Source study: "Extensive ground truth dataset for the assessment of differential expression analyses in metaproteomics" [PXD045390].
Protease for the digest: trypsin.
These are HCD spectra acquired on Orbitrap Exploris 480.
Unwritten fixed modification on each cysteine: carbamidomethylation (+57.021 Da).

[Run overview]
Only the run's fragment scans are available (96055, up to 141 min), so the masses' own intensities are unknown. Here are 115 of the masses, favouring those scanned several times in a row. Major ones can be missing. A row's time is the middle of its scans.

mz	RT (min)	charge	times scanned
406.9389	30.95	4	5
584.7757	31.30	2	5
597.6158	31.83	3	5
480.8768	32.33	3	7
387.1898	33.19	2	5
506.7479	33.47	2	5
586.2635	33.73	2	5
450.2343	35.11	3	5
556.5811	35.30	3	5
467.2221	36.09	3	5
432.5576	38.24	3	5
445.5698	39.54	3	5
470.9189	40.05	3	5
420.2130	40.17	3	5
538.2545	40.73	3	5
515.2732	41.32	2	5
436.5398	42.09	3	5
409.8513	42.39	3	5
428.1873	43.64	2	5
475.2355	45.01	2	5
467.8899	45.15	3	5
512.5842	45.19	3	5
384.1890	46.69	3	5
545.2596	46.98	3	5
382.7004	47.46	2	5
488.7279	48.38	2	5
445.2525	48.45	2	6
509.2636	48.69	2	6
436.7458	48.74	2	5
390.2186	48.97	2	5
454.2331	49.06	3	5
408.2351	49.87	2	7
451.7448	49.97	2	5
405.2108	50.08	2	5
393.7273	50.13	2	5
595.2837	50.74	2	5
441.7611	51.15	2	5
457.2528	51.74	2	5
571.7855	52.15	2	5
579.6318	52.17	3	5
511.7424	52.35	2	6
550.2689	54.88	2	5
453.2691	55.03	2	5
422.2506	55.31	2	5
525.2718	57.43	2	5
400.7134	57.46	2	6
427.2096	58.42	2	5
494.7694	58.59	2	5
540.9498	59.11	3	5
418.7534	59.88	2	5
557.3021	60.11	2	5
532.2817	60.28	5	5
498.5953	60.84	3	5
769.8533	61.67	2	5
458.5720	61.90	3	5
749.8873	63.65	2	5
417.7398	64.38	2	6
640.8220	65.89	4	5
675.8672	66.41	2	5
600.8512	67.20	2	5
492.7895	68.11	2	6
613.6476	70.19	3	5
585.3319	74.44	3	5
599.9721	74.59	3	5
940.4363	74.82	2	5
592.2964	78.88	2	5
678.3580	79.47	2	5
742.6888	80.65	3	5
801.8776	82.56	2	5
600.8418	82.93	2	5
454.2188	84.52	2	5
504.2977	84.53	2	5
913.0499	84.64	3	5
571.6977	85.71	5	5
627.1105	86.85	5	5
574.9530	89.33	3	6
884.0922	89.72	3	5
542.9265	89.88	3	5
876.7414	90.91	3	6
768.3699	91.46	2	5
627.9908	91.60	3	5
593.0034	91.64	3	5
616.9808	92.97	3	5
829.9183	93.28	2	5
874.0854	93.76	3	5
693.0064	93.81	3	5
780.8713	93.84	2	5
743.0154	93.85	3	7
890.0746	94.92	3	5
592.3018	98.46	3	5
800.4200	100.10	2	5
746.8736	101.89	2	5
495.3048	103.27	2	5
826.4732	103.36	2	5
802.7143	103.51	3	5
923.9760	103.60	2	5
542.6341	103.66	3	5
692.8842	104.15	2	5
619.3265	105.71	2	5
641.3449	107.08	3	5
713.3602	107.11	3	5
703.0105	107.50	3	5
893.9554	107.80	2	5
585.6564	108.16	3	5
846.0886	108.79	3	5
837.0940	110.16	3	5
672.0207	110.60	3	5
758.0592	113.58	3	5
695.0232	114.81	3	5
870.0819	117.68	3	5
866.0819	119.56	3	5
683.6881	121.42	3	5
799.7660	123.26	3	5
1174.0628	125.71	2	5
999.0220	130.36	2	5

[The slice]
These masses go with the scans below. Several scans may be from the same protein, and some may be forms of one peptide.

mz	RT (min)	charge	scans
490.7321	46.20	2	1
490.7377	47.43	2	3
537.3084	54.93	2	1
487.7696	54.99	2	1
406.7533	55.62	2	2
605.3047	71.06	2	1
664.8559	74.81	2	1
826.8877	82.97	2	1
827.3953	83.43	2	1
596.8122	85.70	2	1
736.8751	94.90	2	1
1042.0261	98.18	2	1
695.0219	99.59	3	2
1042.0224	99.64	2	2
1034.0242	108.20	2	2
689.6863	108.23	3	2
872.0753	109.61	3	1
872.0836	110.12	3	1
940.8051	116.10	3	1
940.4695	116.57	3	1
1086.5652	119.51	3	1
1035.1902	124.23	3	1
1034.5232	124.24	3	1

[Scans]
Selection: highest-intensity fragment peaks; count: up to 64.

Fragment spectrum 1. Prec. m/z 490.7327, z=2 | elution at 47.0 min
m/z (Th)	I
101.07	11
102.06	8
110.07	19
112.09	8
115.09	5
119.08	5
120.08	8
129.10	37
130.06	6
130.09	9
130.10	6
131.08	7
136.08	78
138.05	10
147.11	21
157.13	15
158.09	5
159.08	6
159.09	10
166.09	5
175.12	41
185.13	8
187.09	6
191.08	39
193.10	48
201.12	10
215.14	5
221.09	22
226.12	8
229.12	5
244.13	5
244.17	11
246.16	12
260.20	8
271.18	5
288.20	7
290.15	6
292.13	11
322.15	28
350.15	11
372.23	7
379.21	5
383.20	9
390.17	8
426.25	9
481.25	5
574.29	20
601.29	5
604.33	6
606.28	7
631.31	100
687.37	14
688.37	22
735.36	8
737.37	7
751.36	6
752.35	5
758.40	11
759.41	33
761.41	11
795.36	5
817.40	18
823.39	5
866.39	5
Matches: {"YWGAQAER": 0.95}
Peaks accounted for: 101.07 [imm Q]; 102.06 [imm E]; 112.09 [imm R-NH3]; 136.08 [imm Y]; 158.09 [y1-NH3]; 159.09 [imm W]; 175.12 [y1]; 322.15 [a2]; 350.15 [b2]; 574.29 [y5]; 631.31 [y6]; 817.40 [y7]

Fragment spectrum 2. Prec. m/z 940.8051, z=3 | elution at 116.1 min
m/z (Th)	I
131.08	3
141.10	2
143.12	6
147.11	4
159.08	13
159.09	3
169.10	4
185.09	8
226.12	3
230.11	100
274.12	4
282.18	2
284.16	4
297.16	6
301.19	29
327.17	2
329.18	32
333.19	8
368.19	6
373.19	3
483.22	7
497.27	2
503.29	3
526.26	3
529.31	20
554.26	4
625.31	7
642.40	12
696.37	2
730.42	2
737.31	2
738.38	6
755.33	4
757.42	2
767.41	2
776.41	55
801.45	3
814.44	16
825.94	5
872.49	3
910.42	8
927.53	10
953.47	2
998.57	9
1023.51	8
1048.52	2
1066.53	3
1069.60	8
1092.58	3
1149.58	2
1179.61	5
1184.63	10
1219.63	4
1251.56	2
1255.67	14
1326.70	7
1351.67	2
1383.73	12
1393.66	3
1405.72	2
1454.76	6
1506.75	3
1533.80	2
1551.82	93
Matches: {"THTQDATPLTLGQEFSGYAAQVGSAIR isolated at M+1": 0.90}
Peaks accounted for: 503.29 [y5]; 730.42 [y7]; 737.31 [b7-H2O]; 755.33 [b7]; 801.45 [y8]; 872.49 [y9]; 1066.53 [b10]; 1092.58 [y11]; 1179.61 [b11]; 1326.70 [y13]

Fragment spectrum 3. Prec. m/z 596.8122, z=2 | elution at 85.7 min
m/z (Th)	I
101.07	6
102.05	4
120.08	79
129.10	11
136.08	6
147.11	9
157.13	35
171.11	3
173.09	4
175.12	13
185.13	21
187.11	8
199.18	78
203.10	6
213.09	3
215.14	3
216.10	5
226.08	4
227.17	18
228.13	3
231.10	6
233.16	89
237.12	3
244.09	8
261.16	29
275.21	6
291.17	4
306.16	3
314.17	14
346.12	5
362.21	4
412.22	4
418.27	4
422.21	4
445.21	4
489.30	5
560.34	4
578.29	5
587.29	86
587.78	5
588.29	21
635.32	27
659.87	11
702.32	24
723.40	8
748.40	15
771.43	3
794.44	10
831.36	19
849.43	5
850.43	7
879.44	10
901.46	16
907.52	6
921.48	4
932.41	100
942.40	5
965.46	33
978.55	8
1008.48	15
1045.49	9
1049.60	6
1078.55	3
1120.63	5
Matches: {"AIEMLGGVMGSK": 0.90}
Peaks accounted for: 102.05 [imm E]; 129.10 [y1-H2O]; 147.11 [y1]; 157.13 [a2]; 185.13 [b2]; 291.17 [y3]; 314.17 [b3]; 422.21 [y4]; 445.21 [b4]; 578.29 [y6]; 588.29 [precursor-NH3++]; 635.32 [y7]; 748.40 [y8]; 879.44 [y9]; 1008.48 [y10]
Another precursor seems to contribute: FLTEDPWER [z=2] - 175.12 [y1]; 261.16 [b2]; 362.21 [b3]; 587.29 [y4]; 702.32 [y5]; 831.36 [y6]; 932.41 [y7]; 1045.49 [y8]

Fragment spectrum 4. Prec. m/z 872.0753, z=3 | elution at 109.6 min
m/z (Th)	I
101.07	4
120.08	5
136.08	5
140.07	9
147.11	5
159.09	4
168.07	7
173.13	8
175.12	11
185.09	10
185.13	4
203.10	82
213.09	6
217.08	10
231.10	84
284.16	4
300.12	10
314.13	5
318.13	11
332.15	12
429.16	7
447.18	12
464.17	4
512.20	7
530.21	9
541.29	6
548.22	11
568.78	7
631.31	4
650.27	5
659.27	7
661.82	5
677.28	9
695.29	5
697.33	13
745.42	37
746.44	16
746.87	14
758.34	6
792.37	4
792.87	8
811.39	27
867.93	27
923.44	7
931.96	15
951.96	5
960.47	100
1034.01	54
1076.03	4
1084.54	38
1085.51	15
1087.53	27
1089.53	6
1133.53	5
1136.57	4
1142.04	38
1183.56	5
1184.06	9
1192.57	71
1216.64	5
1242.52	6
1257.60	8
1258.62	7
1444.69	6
Matches: {"TETDTFGQIEVAADRYWGAQAER": 0.99}
Peaks accounted for: 101.07 [imm Q]; 120.08 [imm F]; 136.08 [imm Y]; 159.09 [imm W]; 175.12 [y1]; 203.10 [a2]; 213.09 [b2-H2O]; 217.08 [internal-TD]; 231.10 [b2]; 300.12 [internal-TDT-H2O]; 314.13 [b3-H2O]; 318.13 [internal-TDT]; 332.15 [b3]; 429.16 [b4-H2O]; 447.18 [b4]; 530.21 [b5-H2O]; 548.22 [b5]; 568.78 [y9++]; 631.31 [y6]; 661.82 [y11++]; 677.28 [b6-H2O]; 695.29 [b6]; 697.33 [y12++]; 746.87 [y13++]; 811.39 [y14++]; 867.93 [y15++]; 923.44 [y16-NH3++]; 931.96 [y16++]; 951.96 [y17-NH3++]; 960.47 [y17++]; 1034.01 [y18++]; 1076.03 [y19-NH3++]; 1084.54 [y19++]; 1133.53 [y20-NH3++]; 1136.57 [y9]; 1142.04 [y20++]; 1183.56 [y21-H2O++]; 1184.06 [y21-NH3++]; 1192.57 [y21++]

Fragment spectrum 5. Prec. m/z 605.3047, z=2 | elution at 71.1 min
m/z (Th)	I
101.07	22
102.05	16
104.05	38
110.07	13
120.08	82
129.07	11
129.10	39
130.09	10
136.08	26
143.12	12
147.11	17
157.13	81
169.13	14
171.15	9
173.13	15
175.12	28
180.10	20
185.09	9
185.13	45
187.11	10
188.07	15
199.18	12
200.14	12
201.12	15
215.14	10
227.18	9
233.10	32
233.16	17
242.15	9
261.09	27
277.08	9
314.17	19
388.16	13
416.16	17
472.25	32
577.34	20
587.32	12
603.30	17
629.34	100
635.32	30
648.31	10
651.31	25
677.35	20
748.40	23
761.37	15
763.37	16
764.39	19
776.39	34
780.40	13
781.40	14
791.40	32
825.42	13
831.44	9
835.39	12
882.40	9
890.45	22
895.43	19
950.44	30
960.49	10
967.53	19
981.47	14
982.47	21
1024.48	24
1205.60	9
Matches: {"AIEM(ox)LGGVMGSK isolated at M+1": 0.45, "AIEMLGGVM(ox)GSK isolated at M+1": 0.35, "something else": 0.20}
Localization is not certain.
Peaks accounted for (top candidate): 102.05 [imm E]; 104.05 [imm M]; 129.10 [y1-H2O]; 130.09 [y1-NH3]; 147.11 [y1]; 157.13 [a2]; 185.13 [b2]; 314.17 [b3]; 635.32 [y7]; 748.40 [y8]; 831.44 [y9-CH4SO]; 1024.48 [y10]

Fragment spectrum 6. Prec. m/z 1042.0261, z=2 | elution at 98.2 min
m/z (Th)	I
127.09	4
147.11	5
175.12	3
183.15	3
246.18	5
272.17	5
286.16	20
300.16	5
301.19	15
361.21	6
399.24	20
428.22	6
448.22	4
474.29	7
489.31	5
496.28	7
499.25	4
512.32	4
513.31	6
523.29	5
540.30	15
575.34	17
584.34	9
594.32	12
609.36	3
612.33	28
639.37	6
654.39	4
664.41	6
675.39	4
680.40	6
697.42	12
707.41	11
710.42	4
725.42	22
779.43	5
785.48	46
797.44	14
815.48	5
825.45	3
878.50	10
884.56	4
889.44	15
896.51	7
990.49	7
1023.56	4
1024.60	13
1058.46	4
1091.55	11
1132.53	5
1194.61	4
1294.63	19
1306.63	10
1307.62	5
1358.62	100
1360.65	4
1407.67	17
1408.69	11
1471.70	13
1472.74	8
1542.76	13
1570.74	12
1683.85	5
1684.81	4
Matches: {"AGLGELALPENEPGSSIM(ox)PGK": 0.90}
Peaks accounted for: 147.11 [y1]; 300.16 [internal-LGE]; 301.19 [y3]; 428.22 [b5]; 448.22 [y4]; 523.29 [b6-H2O]; 594.32 [b7-H2O]; 612.33 [b7]; 697.42 [a8]; 707.41 [b8-H2O]; 725.42 [b8]; 889.44 [y9]; 1132.53 [y11]; 1194.61 [b12]; 1294.63 [y13-CH4SO]; 1358.62 [y13]; 1471.70 [y14]

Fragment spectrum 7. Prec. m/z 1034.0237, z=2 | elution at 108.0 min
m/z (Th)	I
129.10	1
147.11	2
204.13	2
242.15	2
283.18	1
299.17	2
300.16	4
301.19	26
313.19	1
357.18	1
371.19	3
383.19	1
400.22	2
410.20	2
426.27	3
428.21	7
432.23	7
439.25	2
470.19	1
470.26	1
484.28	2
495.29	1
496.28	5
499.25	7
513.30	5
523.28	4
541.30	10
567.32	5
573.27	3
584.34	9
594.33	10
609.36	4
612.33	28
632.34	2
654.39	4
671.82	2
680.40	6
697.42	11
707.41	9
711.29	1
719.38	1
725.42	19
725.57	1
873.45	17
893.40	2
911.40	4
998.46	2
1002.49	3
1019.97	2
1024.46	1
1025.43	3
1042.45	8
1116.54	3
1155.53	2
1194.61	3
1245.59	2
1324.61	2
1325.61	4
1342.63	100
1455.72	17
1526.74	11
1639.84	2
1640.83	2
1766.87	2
Against scan 6, this peptide measures about 16.00 Da lighter. Shared peaks include scan 6's b5, b7, b8, y1 and y3. Shifted by that mass: that scan's y4 to 432.23, y9 to 873.45, y11 to 1116.54, y13 to 1342.63, y14 to 1455.72.
Matches: {"AGLGELALPENEPGSSIMPGK": 0.99}
Peaks accounted for: 129.10 [y1-H2O]; 147.11 [y1]; 204.13 [y2]; 242.15 [b3]; 283.18 [y3-H2O]; 299.17 [b4]; 300.16 [internal-LGE]; 301.19 [y3]; 357.18 [internal-GLGE]; 371.19 [internal-GELA]; 400.22 [a5]; 410.20 [b5-H2O]; 428.21 [b5]; 432.23 [y4]; 470.19 [internal-PENE]; 513.30 [a6]; 523.28 [b6-H2O]; 541.30 [b6]; 573.27 [internal-PGSSIM]; 584.34 [a7]; 594.33 [b7-H2O]; 612.33 [b7]; 632.34 [y6]; 671.82 [y13++]; 697.42 [a8]; 707.41 [b8-H2O]; 725.42 [b8]; 873.45 [y9]; 1002.49 [y10]; 1116.54 [y11]; 1245.59 [y12]; 1324.61 [y13-H2O]; 1325.61 [y13-NH3]; 1342.63 [y13]; 1455.72 [y14]; 1526.74 [y15]; 1639.84 [y16]; 1640.83 [y16 isotope]; 1766.87 [b18]

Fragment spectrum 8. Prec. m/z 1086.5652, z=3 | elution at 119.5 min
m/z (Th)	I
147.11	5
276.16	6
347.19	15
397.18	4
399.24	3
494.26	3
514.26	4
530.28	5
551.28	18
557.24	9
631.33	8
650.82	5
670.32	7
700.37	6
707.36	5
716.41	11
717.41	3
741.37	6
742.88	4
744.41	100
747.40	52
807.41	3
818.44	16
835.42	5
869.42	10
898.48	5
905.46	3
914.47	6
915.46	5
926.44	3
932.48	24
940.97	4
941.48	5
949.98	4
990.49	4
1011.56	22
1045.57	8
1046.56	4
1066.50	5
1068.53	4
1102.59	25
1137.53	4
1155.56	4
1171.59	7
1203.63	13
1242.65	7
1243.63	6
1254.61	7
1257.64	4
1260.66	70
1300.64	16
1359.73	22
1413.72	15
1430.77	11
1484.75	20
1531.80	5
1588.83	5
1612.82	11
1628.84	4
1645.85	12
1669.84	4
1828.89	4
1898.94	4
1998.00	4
Matches: {"RIEMTLPGLCELAQGGTAVGTGLNAPVGFAEK": 0.99}
Peaks accounted for: 147.11 [y1]; 276.16 [y2]; 347.19 [y3]; 399.24 [b3]; 494.26 [y4]; 530.28 [b4]; 551.28 [y5]; 557.24 [internal-PGLCE]; 631.33 [b5]; 650.82 [b11++]; 670.32 [internal-PGLCEL]; 707.36 [b12++]; 716.41 [a6]; 742.88 [b13++]; 744.41 [b6]; 747.40 [y7]; 818.44 [y8]; 835.42 [b15++]; 898.48 [b8]; 905.46 [b17-H2O++]; 915.46 [y9-NH3]; 932.48 [y9]; 940.97 [b18-H2O++]; 949.98 [b18++]; 1011.56 [b9]; 1045.57 [y10]; 1102.59 [y11]; 1171.59 [b10]; 1203.63 [y12]; 1242.65 [y13-H2O]; 1243.63 [y13-NH3]; 1257.64 [y26++]; 1260.66 [y13]; 1300.64 [b11]; 1359.73 [y14]; 1413.72 [b12]; 1430.77 [y15]; 1484.75 [b13]; 1531.80 [y16]; 1588.83 [y17]; 1612.82 [b14]; 1645.85 [y18]; 1669.84 [b15]; 1898.94 [b18]; 1998.00 [b19]

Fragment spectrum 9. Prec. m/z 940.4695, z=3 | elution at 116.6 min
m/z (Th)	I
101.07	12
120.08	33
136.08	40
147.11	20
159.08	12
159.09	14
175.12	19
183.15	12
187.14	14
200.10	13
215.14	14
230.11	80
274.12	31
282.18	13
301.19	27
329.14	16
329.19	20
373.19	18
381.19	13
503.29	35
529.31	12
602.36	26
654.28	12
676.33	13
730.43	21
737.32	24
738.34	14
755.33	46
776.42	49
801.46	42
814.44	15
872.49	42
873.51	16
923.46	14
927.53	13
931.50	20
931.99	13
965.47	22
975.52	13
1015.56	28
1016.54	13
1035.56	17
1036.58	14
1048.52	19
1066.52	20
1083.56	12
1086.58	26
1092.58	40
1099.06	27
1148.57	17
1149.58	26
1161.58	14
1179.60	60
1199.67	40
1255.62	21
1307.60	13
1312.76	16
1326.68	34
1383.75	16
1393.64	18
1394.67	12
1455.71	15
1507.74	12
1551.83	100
Matches: {"THTQDATPLTLGQEFSGYAAQVGSAIR": 0.99}
Peaks accounted for: 101.07 [imm Q]; 120.08 [imm F]; 136.08 [imm Y]; 175.12 [y1]; 503.29 [y5]; 602.36 [y6]; 654.28 [b6]; 730.43 [y7]; 737.32 [b7-H2O]; 755.33 [b7]; 801.46 [y8]; 872.49 [y9]; 965.47 [b9]; 975.52 [y19-H2O++]; 1035.56 [y10]; 1066.52 [b10]; 1083.56 [y21++]; 1092.58 [y11]; 1161.58 [b11-H2O]; 1179.60 [b11]; 1326.68 [y13]; 1455.71 [y14]

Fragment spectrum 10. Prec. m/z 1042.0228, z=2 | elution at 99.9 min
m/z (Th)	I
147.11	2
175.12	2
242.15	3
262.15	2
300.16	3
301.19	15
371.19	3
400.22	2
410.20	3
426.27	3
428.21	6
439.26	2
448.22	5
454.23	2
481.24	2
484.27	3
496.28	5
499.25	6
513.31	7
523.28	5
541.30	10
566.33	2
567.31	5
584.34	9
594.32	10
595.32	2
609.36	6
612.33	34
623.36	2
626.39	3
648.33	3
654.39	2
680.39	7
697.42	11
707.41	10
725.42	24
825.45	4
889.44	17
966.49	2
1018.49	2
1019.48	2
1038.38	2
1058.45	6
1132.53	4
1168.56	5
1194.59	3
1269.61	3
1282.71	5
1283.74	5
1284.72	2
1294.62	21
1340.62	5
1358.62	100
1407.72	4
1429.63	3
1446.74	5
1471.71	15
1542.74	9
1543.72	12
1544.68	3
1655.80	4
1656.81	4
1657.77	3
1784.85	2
Same precursor as scan 6, but 2 min later. The peaks in common include that scan's b12, y1, y3, y4, y9, y11, y13 and y14.
Matches: {"AGLGELALPENEPGSSIM(ox)PGK": 0.99}
Peaks accounted for: 147.11 [y1]; 242.15 [b3]; 300.16 [internal-LGE]; 301.19 [y3]; 371.19 [internal-GELA]; 410.20 [b5-H2O]; 428.21 [b5]; 448.22 [y4]; 454.23 [internal-LPEN]; 513.31 [a6]; 523.28 [b6-H2O]; 541.30 [b6]; 584.34 [a7]; 594.32 [b7-H2O]; 612.33 [b7]; 648.33 [y6]; 697.42 [a8]; 707.41 [b8-H2O]; 725.42 [b8]; 825.45 [y9-CH4SO]; 889.44 [y9]; 1018.49 [y10]; 1132.53 [y11]; 1194.59 [b12]; 1294.62 [y13-CH4SO]; 1340.62 [y13-H2O]; 1358.62 [y13]; 1407.72 [y14-CH4SO]; 1471.71 [y14]; 1542.74 [y15]

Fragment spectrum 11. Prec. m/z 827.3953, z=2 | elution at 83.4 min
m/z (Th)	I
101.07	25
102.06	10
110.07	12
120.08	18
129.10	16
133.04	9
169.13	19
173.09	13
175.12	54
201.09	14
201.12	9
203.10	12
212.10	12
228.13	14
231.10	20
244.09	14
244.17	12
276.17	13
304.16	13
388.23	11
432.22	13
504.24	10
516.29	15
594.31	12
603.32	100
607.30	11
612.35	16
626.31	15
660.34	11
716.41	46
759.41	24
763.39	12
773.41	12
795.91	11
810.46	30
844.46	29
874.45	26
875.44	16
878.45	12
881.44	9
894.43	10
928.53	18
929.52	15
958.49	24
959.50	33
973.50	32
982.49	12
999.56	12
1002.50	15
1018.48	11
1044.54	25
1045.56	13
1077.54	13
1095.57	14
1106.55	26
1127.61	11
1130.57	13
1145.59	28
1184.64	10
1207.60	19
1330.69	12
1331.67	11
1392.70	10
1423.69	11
Matches: {"TETDTFGQIEVAADR isolated at M+1": 0.85, "something else": 0.15}
Peaks accounted for: 101.07 [imm Q]; 102.06 [imm E]; 120.08 [imm F]; 175.12 [y1]; 203.10 [a2]; 231.10 [b2]; 432.22 [y4]; 660.34 [y6]; 773.41 [y7]; 958.49 [y9]; 959.50 [y9 isotope]

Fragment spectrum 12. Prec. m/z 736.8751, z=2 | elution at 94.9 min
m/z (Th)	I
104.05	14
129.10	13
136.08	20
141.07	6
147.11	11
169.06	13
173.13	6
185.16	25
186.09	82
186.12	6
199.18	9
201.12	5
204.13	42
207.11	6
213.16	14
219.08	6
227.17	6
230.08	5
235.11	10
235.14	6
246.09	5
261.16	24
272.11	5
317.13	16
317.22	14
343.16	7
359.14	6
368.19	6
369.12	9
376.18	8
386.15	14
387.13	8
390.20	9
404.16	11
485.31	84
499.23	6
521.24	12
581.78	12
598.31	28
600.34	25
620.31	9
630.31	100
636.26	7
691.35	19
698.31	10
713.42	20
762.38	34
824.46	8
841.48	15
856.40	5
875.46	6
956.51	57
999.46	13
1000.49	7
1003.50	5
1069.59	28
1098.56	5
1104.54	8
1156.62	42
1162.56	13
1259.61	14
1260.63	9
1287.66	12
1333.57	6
Matches: {"ANMSLDQLDPALGK": 0.99}
Peaks accounted for: 104.05 [imm M]; 129.10 [y1-H2O]; 147.11 [y1]; 169.06 [b2-NH3]; 173.13 [internal-SL-CO]; 186.09 [b2]; 186.12 [y2-H2O]; 201.12 [internal-SL]; 204.13 [y2]; 219.08 [internal-MS]; 246.09 [internal-NM]; 317.13 [b3]; 317.22 [y3]; 386.15 [b4-H2O]; 387.13 [b4-NH3]; 404.16 [b4]; 485.31 [y5]; 499.23 [b5-H2O]; 600.34 [y6]; 713.42 [y7]; 841.48 [y8]; 956.51 [y9]; 1069.59 [y10]; 1156.62 [y11]; 1287.66 [y12]
Another precursor seems to contribute: YAEGTNPNGSINDIAAVMNEK [z=3] - 235.11 [b2]; 390.20 [y3]; 521.24 [y4]; 620.31 [y5]; 636.26 [b6]; 691.35 [y6]; 762.38 [y7]; 875.46 [y8]; 1333.57 [b13]

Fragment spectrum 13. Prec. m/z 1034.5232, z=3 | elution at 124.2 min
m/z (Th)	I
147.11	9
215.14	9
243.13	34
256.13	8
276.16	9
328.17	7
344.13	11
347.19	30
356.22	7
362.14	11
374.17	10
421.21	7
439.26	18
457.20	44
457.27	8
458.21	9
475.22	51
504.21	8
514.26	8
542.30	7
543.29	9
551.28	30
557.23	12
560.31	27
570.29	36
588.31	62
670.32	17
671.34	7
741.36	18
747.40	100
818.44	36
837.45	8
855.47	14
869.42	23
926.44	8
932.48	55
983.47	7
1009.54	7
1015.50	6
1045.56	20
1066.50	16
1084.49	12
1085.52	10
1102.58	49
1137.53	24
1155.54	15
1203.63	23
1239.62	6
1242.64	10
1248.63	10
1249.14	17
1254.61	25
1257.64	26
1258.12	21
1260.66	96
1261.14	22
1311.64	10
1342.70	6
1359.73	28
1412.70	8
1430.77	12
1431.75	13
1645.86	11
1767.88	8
Compared with scan 8, this peptide measures about 156.13 Da lighter. The peaks in common include scan 8's y9, y10, y11, y12, y13, y14, y15 and y18.
Matches: {"IEMTLPGLCELAQGGTAVGTGLNAPVGFAEK": 0.99}
Peaks accounted for: 147.11 [y1]; 215.14 [a2]; 243.13 [b2]; 276.16 [y2]; 344.13 [internal-EMT-H2O]; 347.19 [y3]; 362.14 [internal-EMT]; 374.17 [b3]; 475.22 [b4]; 543.29 [y11-NH3++]; 551.28 [y5]; 560.31 [a5]; 570.29 [b5-H2O]; 588.31 [b5]; 670.32 [internal-PGLCEL]; 747.40 [y7]; 818.44 [y8]; 837.45 [b8-H2O]; 855.47 [b8]; 932.48 [y9]; 1015.50 [b9]; 1045.56 [y10]; 1102.58 [y11]; 1203.63 [y12]; 1239.62 [b11-H2O]; 1242.64 [y13-H2O]; 1248.63 [y26-H2O++]; 1249.14 [y26-NH3++]; 1260.66 [y13]; 1342.70 [y14-NH3]; 1359.73 [y14]; 1430.77 [y15]; 1645.86 [y18]

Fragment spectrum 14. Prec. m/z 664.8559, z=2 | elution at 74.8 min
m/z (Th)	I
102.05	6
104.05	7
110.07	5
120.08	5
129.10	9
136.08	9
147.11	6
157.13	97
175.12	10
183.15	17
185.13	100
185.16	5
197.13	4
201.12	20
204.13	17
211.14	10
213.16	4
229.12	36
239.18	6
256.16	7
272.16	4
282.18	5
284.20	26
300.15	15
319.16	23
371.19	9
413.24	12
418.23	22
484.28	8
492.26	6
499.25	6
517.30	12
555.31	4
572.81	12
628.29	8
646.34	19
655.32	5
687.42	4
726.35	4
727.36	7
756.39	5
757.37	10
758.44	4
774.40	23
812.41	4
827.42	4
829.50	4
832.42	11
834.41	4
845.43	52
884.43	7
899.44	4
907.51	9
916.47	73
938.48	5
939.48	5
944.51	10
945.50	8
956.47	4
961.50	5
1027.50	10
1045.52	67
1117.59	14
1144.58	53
Matches: {"AIVEAAQEVVDGK": 0.99}
Peaks accounted for: 102.05 [imm E]; 129.10 [y1-H2O]; 147.11 [y1]; 157.13 [a2]; 185.13 [b2]; 185.16 [internal-IV-CO]; 201.12 [internal-VE-CO]; 204.13 [y2]; 213.16 [internal-IV]; 229.12 [internal-VE]; 284.20 [b3]; 300.15 [internal-VEA]; 319.16 [y3]; 371.19 [internal-VEAA]; 413.24 [b4]; 418.23 [y4]; 484.28 [b5]; 517.30 [y5]; 555.31 [b6]; 646.34 [y6]; 756.39 [y7-H2O]; 757.37 [y7-NH3]; 774.40 [y7]; 812.41 [b8]; 827.42 [y8-H2O]; 845.43 [y8]; 899.44 [y9-NH3]; 916.47 [y9]; 1027.50 [y10-H2O]; 1045.52 [y10]; 1144.58 [y11]

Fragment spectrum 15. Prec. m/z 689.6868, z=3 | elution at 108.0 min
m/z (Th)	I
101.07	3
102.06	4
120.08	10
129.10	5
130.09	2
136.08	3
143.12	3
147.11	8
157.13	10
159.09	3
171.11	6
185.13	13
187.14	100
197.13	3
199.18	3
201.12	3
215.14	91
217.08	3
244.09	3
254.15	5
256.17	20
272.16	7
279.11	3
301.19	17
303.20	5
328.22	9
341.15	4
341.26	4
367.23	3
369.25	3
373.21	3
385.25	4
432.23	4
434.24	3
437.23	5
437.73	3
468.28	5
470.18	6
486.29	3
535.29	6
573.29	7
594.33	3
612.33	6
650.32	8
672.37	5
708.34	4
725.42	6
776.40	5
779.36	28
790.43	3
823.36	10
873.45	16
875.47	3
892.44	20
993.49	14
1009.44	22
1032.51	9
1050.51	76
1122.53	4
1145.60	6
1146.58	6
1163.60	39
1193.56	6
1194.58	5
The same neutral mass as scan 7, in a different charge state and at about the same time. The peaks in common include scan 7's b7, b8, y1, y3, y4 and y9.
Matches: {"AGLGELALPENEPGSSIMPGK": 0.90}
Peaks accounted for: 101.07 [a2]; 102.06 [imm E]; 129.10 [y1-H2O]; 130.09 [y1-NH3]; 147.11 [y1]; 301.19 [y3]; 432.23 [y4]; 437.23 [y9++]; 594.33 [b7-H2O]; 612.33 [b7]; 725.42 [b8]; 776.40 [y8]; 873.45 [y9]
Another precursor seems to contribute: TLIGTIEDTMGVK [z=2] - 215.14 [b2]; 303.20 [y3]; 328.22 [b3]; 385.25 [b4]; 434.24 [y4]; 486.29 [b5]; 650.32 [y6]; 779.36 [y7]; 892.44 [y8]; 993.49 [y9]; 1050.51 [y10]; 1163.60 [y11]

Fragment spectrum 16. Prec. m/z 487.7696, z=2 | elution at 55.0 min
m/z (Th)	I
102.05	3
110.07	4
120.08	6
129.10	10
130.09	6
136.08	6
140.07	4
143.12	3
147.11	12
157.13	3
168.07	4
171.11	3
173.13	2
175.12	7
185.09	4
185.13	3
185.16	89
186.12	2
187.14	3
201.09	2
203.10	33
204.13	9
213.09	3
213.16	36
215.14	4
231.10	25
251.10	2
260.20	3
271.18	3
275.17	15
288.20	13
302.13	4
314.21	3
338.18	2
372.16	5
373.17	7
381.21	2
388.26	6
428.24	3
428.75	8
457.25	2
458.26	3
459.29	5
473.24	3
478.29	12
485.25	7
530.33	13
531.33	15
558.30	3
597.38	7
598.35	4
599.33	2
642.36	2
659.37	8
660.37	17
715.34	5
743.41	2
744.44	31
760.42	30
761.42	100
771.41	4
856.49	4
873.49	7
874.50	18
Matches: {"TEFSHIIK": 0.98}
Peaks accounted for: 102.05 [imm E]; 110.07 [imm H]; 120.08 [imm F]; 129.10 [y1-H2O]; 130.09 [y1-NH3]; 147.11 [y1]; 203.10 [a2]; 213.09 [b2-H2O]; 231.10 [b2]; 260.20 [y2]; 338.18 [internal-SHI]; 485.25 [internal-FSHI]; 597.38 [y5]; 715.34 [b6]; 744.44 [y6]

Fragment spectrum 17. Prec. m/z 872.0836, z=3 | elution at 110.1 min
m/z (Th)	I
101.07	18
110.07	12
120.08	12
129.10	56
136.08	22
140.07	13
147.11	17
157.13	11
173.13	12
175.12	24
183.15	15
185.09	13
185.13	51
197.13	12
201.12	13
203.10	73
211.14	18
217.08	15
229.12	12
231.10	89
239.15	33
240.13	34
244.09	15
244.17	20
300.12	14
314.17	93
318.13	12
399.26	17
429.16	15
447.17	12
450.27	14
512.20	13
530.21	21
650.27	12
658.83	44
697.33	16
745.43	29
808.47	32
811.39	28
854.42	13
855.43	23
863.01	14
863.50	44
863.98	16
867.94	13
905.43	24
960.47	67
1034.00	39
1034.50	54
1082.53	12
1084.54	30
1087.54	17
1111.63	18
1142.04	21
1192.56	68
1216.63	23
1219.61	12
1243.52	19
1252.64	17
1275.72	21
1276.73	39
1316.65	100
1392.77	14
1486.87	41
Same precursor as scan 4. Shared peaks include scan 4's y12++, y14++, y15++, y17++, y18++, y19++, y20++ and y21++.
Matches: {"TETDTFGQIEVAADRYWGAQAER": 0.90}
Peaks accounted for: 101.07 [imm Q]; 120.08 [imm F]; 136.08 [imm Y]; 175.12 [y1]; 203.10 [a2]; 231.10 [b2]; 300.12 [internal-TDT-H2O]; 318.13 [internal-TDT]; 429.16 [b4-H2O]; 447.17 [b4]; 530.21 [b5-H2O]; 697.33 [y12++]; 811.39 [y14++]; 867.94 [y15++]; 960.47 [y17++]; 1034.00 [y18++]; 1034.50 [y18++ isotope]; 1084.54 [y19++]; 1142.04 [y20++]; 1192.56 [y21++]

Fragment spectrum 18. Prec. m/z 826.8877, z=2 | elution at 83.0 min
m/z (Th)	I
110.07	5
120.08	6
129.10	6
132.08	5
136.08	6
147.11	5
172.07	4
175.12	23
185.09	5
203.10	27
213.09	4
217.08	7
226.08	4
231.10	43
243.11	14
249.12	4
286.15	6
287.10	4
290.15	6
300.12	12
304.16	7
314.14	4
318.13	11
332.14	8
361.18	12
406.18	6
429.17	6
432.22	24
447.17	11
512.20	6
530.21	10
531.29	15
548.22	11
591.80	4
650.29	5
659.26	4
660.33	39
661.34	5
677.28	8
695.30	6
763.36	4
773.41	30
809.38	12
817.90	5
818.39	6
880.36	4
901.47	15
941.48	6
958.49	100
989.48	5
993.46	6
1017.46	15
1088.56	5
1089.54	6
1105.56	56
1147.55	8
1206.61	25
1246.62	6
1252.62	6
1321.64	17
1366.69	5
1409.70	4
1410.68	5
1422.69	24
Compared with scan 4, this peptide measures about 961.44 Da lighter. Recurring here: that scan's b2, b3, b4, b5, b6 and y1.
Matches: {"TETDTFGQIEVAADR": 0.99}
Peaks accounted for: 120.08 [imm F]; 175.12 [y1]; 203.10 [a2]; 213.09 [b2-H2O]; 217.08 [internal-TD]; 231.10 [b2]; 249.12 [internal-TF]; 290.15 [y2]; 300.12 [internal-TDT-H2O]; 314.14 [b3-H2O]; 318.13 [internal-TDT]; 332.14 [b3]; 361.18 [y3]; 429.17 [b4-H2O]; 432.22 [y4]; 447.17 [b4]; 530.21 [b5-H2O]; 531.29 [y5]; 548.22 [b5]; 660.33 [y6]; 677.28 [b6-H2O]; 695.30 [b6]; 773.41 [y7]; 818.39 [precursor-NH3++]; 880.36 [b8]; 901.47 [y8]; 941.48 [y9-NH3]; 958.49 [y9]; 993.46 [b9]; 1105.56 [y10]; 1206.61 [y11]; 1321.64 [y12]; 1422.69 [y13]

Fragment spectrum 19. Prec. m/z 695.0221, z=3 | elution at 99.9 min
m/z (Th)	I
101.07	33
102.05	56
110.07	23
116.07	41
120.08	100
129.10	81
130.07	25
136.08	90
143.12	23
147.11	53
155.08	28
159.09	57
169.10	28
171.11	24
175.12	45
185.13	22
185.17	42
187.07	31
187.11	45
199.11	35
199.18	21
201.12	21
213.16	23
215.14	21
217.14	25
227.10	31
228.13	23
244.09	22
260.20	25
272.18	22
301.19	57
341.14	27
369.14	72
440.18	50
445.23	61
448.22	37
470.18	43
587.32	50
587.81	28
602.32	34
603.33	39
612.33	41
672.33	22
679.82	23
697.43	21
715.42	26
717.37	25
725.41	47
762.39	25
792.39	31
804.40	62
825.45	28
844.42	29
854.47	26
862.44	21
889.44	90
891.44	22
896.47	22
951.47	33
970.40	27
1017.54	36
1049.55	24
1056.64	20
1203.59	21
Same neutral mass as scan 6, at another charge, but 2 min later. The peaks in common include scan 6's b7, b8, y1, y3, y4 and y9.
Matches: {"AGLGELALPENEPGSSIM(ox)PGK": 0.90}
Peaks accounted for: 101.07 [a2]; 102.05 [imm E]; 129.10 [y1-H2O]; 147.11 [y1]; 187.11 [y2-NH3]; 228.13 [internal-GLG]; 301.19 [y3]; 341.14 [internal-PEN]; 445.23 [y9++]; 448.22 [y4]; 612.33 [b7]; 679.82 [y13++]; 725.41 [b8]; 792.39 [y8]; 825.45 [y9-CH4SO]; 889.44 [y9]

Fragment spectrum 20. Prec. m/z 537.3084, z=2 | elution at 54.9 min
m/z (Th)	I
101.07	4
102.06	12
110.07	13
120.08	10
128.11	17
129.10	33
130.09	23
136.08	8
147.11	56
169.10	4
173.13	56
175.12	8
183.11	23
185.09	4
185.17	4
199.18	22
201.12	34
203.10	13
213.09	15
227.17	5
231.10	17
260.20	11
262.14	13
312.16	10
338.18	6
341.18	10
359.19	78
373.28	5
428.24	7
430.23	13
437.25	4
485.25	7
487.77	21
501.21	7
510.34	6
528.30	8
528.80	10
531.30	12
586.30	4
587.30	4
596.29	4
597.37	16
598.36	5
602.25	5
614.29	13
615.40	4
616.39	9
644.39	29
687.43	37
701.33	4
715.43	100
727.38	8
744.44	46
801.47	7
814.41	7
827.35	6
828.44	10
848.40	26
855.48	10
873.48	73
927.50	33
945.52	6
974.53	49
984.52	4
Relative to scan 16, this peptide measures about 99.08 Da heavier. Recurring here: that scan's y1, y2, y5 and y6. Shifted by that mass: scan 16's b6 to 814.41 (b7 here).
Matches: {"VTEFSHIIK": 0.90}
Peaks accounted for: 102.06 [imm E]; 110.07 [imm H]; 120.08 [imm F]; 129.10 [y1-H2O]; 130.09 [y1-NH3]; 147.11 [y1]; 173.13 [a2]; 183.11 [b2-H2O]; 199.18 [internal-II-CO]; 201.12 [b2]; 203.10 [internal-TE-CO]; 213.09 [internal-TE-H2O]; 227.17 [internal-II]; 231.10 [internal-TE]; 260.20 [y2]; 312.16 [b3-H2O]; 338.18 [internal-SHI]; 373.28 [y3]; 428.24 [y7-H2O++]; 437.25 [y7++]; 485.25 [internal-FSHI]; 487.77 [y8++]; 501.21 [internal-EFSH]; 510.34 [y4]; 528.30 [precursor-H2O++]; 528.80 [precursor-H2O++ isotope]; 597.37 [y5]; 701.33 [b6]; 744.44 [y6]; 814.41 [b7]; 855.48 [y7-H2O]; 873.48 [y7]; 927.50 [b8]; 974.53 [y8]

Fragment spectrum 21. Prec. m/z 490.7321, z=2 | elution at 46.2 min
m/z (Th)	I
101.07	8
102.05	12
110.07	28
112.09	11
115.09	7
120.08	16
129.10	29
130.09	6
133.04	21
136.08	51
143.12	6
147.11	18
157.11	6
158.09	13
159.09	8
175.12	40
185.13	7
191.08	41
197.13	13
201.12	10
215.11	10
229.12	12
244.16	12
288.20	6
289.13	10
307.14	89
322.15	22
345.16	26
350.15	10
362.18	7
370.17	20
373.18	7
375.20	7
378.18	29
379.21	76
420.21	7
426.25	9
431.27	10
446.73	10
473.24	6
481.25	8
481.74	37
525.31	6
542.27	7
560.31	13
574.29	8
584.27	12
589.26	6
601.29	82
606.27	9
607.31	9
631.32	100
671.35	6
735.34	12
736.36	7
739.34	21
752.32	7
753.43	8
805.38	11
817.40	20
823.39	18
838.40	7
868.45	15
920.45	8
The same precursor as scan 1. Shared peaks include that scan's b2, y1, y5, y6 and y7.
Matches: {"YWGAQAER": 0.99}
Peaks accounted for: 101.07 [imm Q]; 102.05 [imm E]; 112.09 [imm R-NH3]; 136.08 [imm Y]; 157.11 [y1-H2O]; 158.09 [y1-NH3]; 159.09 [imm W]; 175.12 [y1]; 322.15 [a2]; 350.15 [b2]; 375.20 [y3]; 574.29 [y5]; 606.27 [b5]; 631.32 [y6]; 817.40 [y7]
Another precursor seems to contribute: RSELDFGR [z=2] - 373.18 [b3]; 379.21 [y3]; 601.29 [b5]; 736.36 [y6]; 805.38 [b7]; 823.39 [y7]

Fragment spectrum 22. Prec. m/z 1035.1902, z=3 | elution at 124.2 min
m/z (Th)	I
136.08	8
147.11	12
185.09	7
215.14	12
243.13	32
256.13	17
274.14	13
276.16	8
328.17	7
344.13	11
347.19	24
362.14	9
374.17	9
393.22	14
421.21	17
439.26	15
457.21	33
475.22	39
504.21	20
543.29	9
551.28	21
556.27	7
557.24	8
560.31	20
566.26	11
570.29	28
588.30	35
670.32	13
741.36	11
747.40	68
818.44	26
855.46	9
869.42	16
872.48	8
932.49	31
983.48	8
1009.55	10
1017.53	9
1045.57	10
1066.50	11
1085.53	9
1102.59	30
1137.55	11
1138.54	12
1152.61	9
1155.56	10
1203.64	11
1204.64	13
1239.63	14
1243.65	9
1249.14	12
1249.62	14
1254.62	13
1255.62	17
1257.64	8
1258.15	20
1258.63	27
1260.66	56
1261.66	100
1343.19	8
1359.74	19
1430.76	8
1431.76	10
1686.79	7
Matches: {"IEMTLPGLCELAQGGTAVGTGLNAPVGFAEK isolated at M+2": 0.50, "IEMTLPGLCELAQ(deam)GGTAVGTGLNAPVGFAEK isolated at M+1": 0.45}
The extra dalton could be deamidation or an isotope peak.
Peaks accounted for (top candidate): 147.11 [y1]; 215.14 [a2]; 243.13 [b2]; 276.16 [y2]; 344.13 [internal-EMT-H2O]; 347.19 [y3]; 362.14 [internal-EMT]; 374.17 [b3]; 475.22 [b4]; 543.29 [y11-NH3++]; 551.28 [y5]; 557.24 [internal-PGLCE]; 560.31 [a5]; 570.29 [b5-H2O]; 588.30 [b5]; 747.40 [y7]; 818.44 [y8]; 855.46 [b8]; 932.49 [y9]; 1045.57 [y10]; 1102.59 [y11]; 1203.64 [y12]; 1204.64 [y12 isotope]; 1249.14 [y26-NH3++]; 1260.66 [y13]; 1261.66 [y13 isotope]; 1359.74 [y14]; 1430.76 [y15]; 1431.76 [y15 isotope]

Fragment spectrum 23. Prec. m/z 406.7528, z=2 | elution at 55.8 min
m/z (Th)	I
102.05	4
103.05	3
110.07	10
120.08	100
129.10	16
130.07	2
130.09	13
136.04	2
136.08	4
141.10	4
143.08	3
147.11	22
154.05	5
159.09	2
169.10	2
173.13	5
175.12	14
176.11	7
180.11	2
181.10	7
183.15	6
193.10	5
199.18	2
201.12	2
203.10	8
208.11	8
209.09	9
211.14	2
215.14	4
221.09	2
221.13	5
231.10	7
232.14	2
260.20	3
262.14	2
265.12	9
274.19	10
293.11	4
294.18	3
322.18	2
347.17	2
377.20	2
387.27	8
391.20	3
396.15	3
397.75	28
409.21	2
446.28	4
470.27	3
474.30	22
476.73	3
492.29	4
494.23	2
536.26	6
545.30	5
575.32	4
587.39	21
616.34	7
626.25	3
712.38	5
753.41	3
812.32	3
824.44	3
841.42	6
Matches: {"QPLSIVR": 0.99}
Peaks accounted for: 175.12 [y1]; 208.11 [b2-H2O]; 209.09 [b2-NH3]; 274.19 [y2]; 387.27 [y3]; 397.75 [precursor-H2O++]; 409.21 [b4-NH3]; 474.30 [y4]; 587.39 [y5]
Another precursor seems to contribute: FTEEHEWLK [z=3] - 147.11 [y1]; 260.20 [y2]; 446.28 [y3]; 575.32 [y4]; 712.38 [y5]; 841.42 [y6]

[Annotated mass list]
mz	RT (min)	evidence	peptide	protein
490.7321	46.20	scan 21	YWGAQAER	fumC
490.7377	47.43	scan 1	YWGAQAER	fumC
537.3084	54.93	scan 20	VTEFSHIIK	fumC
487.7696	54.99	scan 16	TEFSHIIK	fumC
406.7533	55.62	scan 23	QPLSIVR	fumC
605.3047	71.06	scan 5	AIEM(ox)LGGVMGSK isolated at M+1 (only a guess)	fumC, if the peptide is right
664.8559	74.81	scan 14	AIVEAAQEVVDGK	fumC
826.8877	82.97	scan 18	TETDTFGQIEVAADR	fumC
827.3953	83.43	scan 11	TETDTFGQIEVAADR isolated at M+1	fumC
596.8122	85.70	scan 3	AIEMLGGVMGSK	fumC
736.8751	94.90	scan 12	ANMSLDQLDPALGK	fumC
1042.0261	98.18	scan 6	AGLGELALPENEPGSSIM(ox)PGK	fumC
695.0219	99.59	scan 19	AGLGELALPENEPGSSIM(ox)PGK	fumC
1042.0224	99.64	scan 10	AGLGELALPENEPGSSIM(ox)PGK	fumC
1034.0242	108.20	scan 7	AGLGELALPENEPGSSIMPGK	fumC
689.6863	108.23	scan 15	AGLGELALPENEPGSSIMPGK	fumC
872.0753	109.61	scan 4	TETDTFGQIEVAADRYWGAQAER	fumC
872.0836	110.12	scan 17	TETDTFGQIEVAADRYWGAQAER	fumC
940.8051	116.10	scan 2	THTQDATPLTLGQEFSGYAAQVGSAIR isolated at M+1	fumC
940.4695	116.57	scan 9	THTQDATPLTLGQEFSGYAAQVGSAIR	fumC
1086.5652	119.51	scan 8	RIEMTLPGLCELAQGGTAVGTGLNAPVGFAEK	fumC
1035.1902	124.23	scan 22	IEMTLPGLCELAQGGTAVGTGLNAPVGFAEK isolated at M+2 (uncertain)	fumC
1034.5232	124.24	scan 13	IEMTLPGLCELAQGGTAVGTGLNAPVGFAEK	fumC

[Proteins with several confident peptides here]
- Scans 1, 2, 3, 4, 6, 7, 8, 9, 10, 11, 12, 13, 14, 15, 16, 17, 18, 19, 20, 21, 22 and 23: 13 peptides of Fumarate hydratase class II (fumC, Q1MFT3, Rhizobium johnstonii). These scans cover residues 6-28, 40-46, 58-84, 114-125, 175-183, 187-245 and 304-324 of its 463 residues. Scan 5 may belong here too.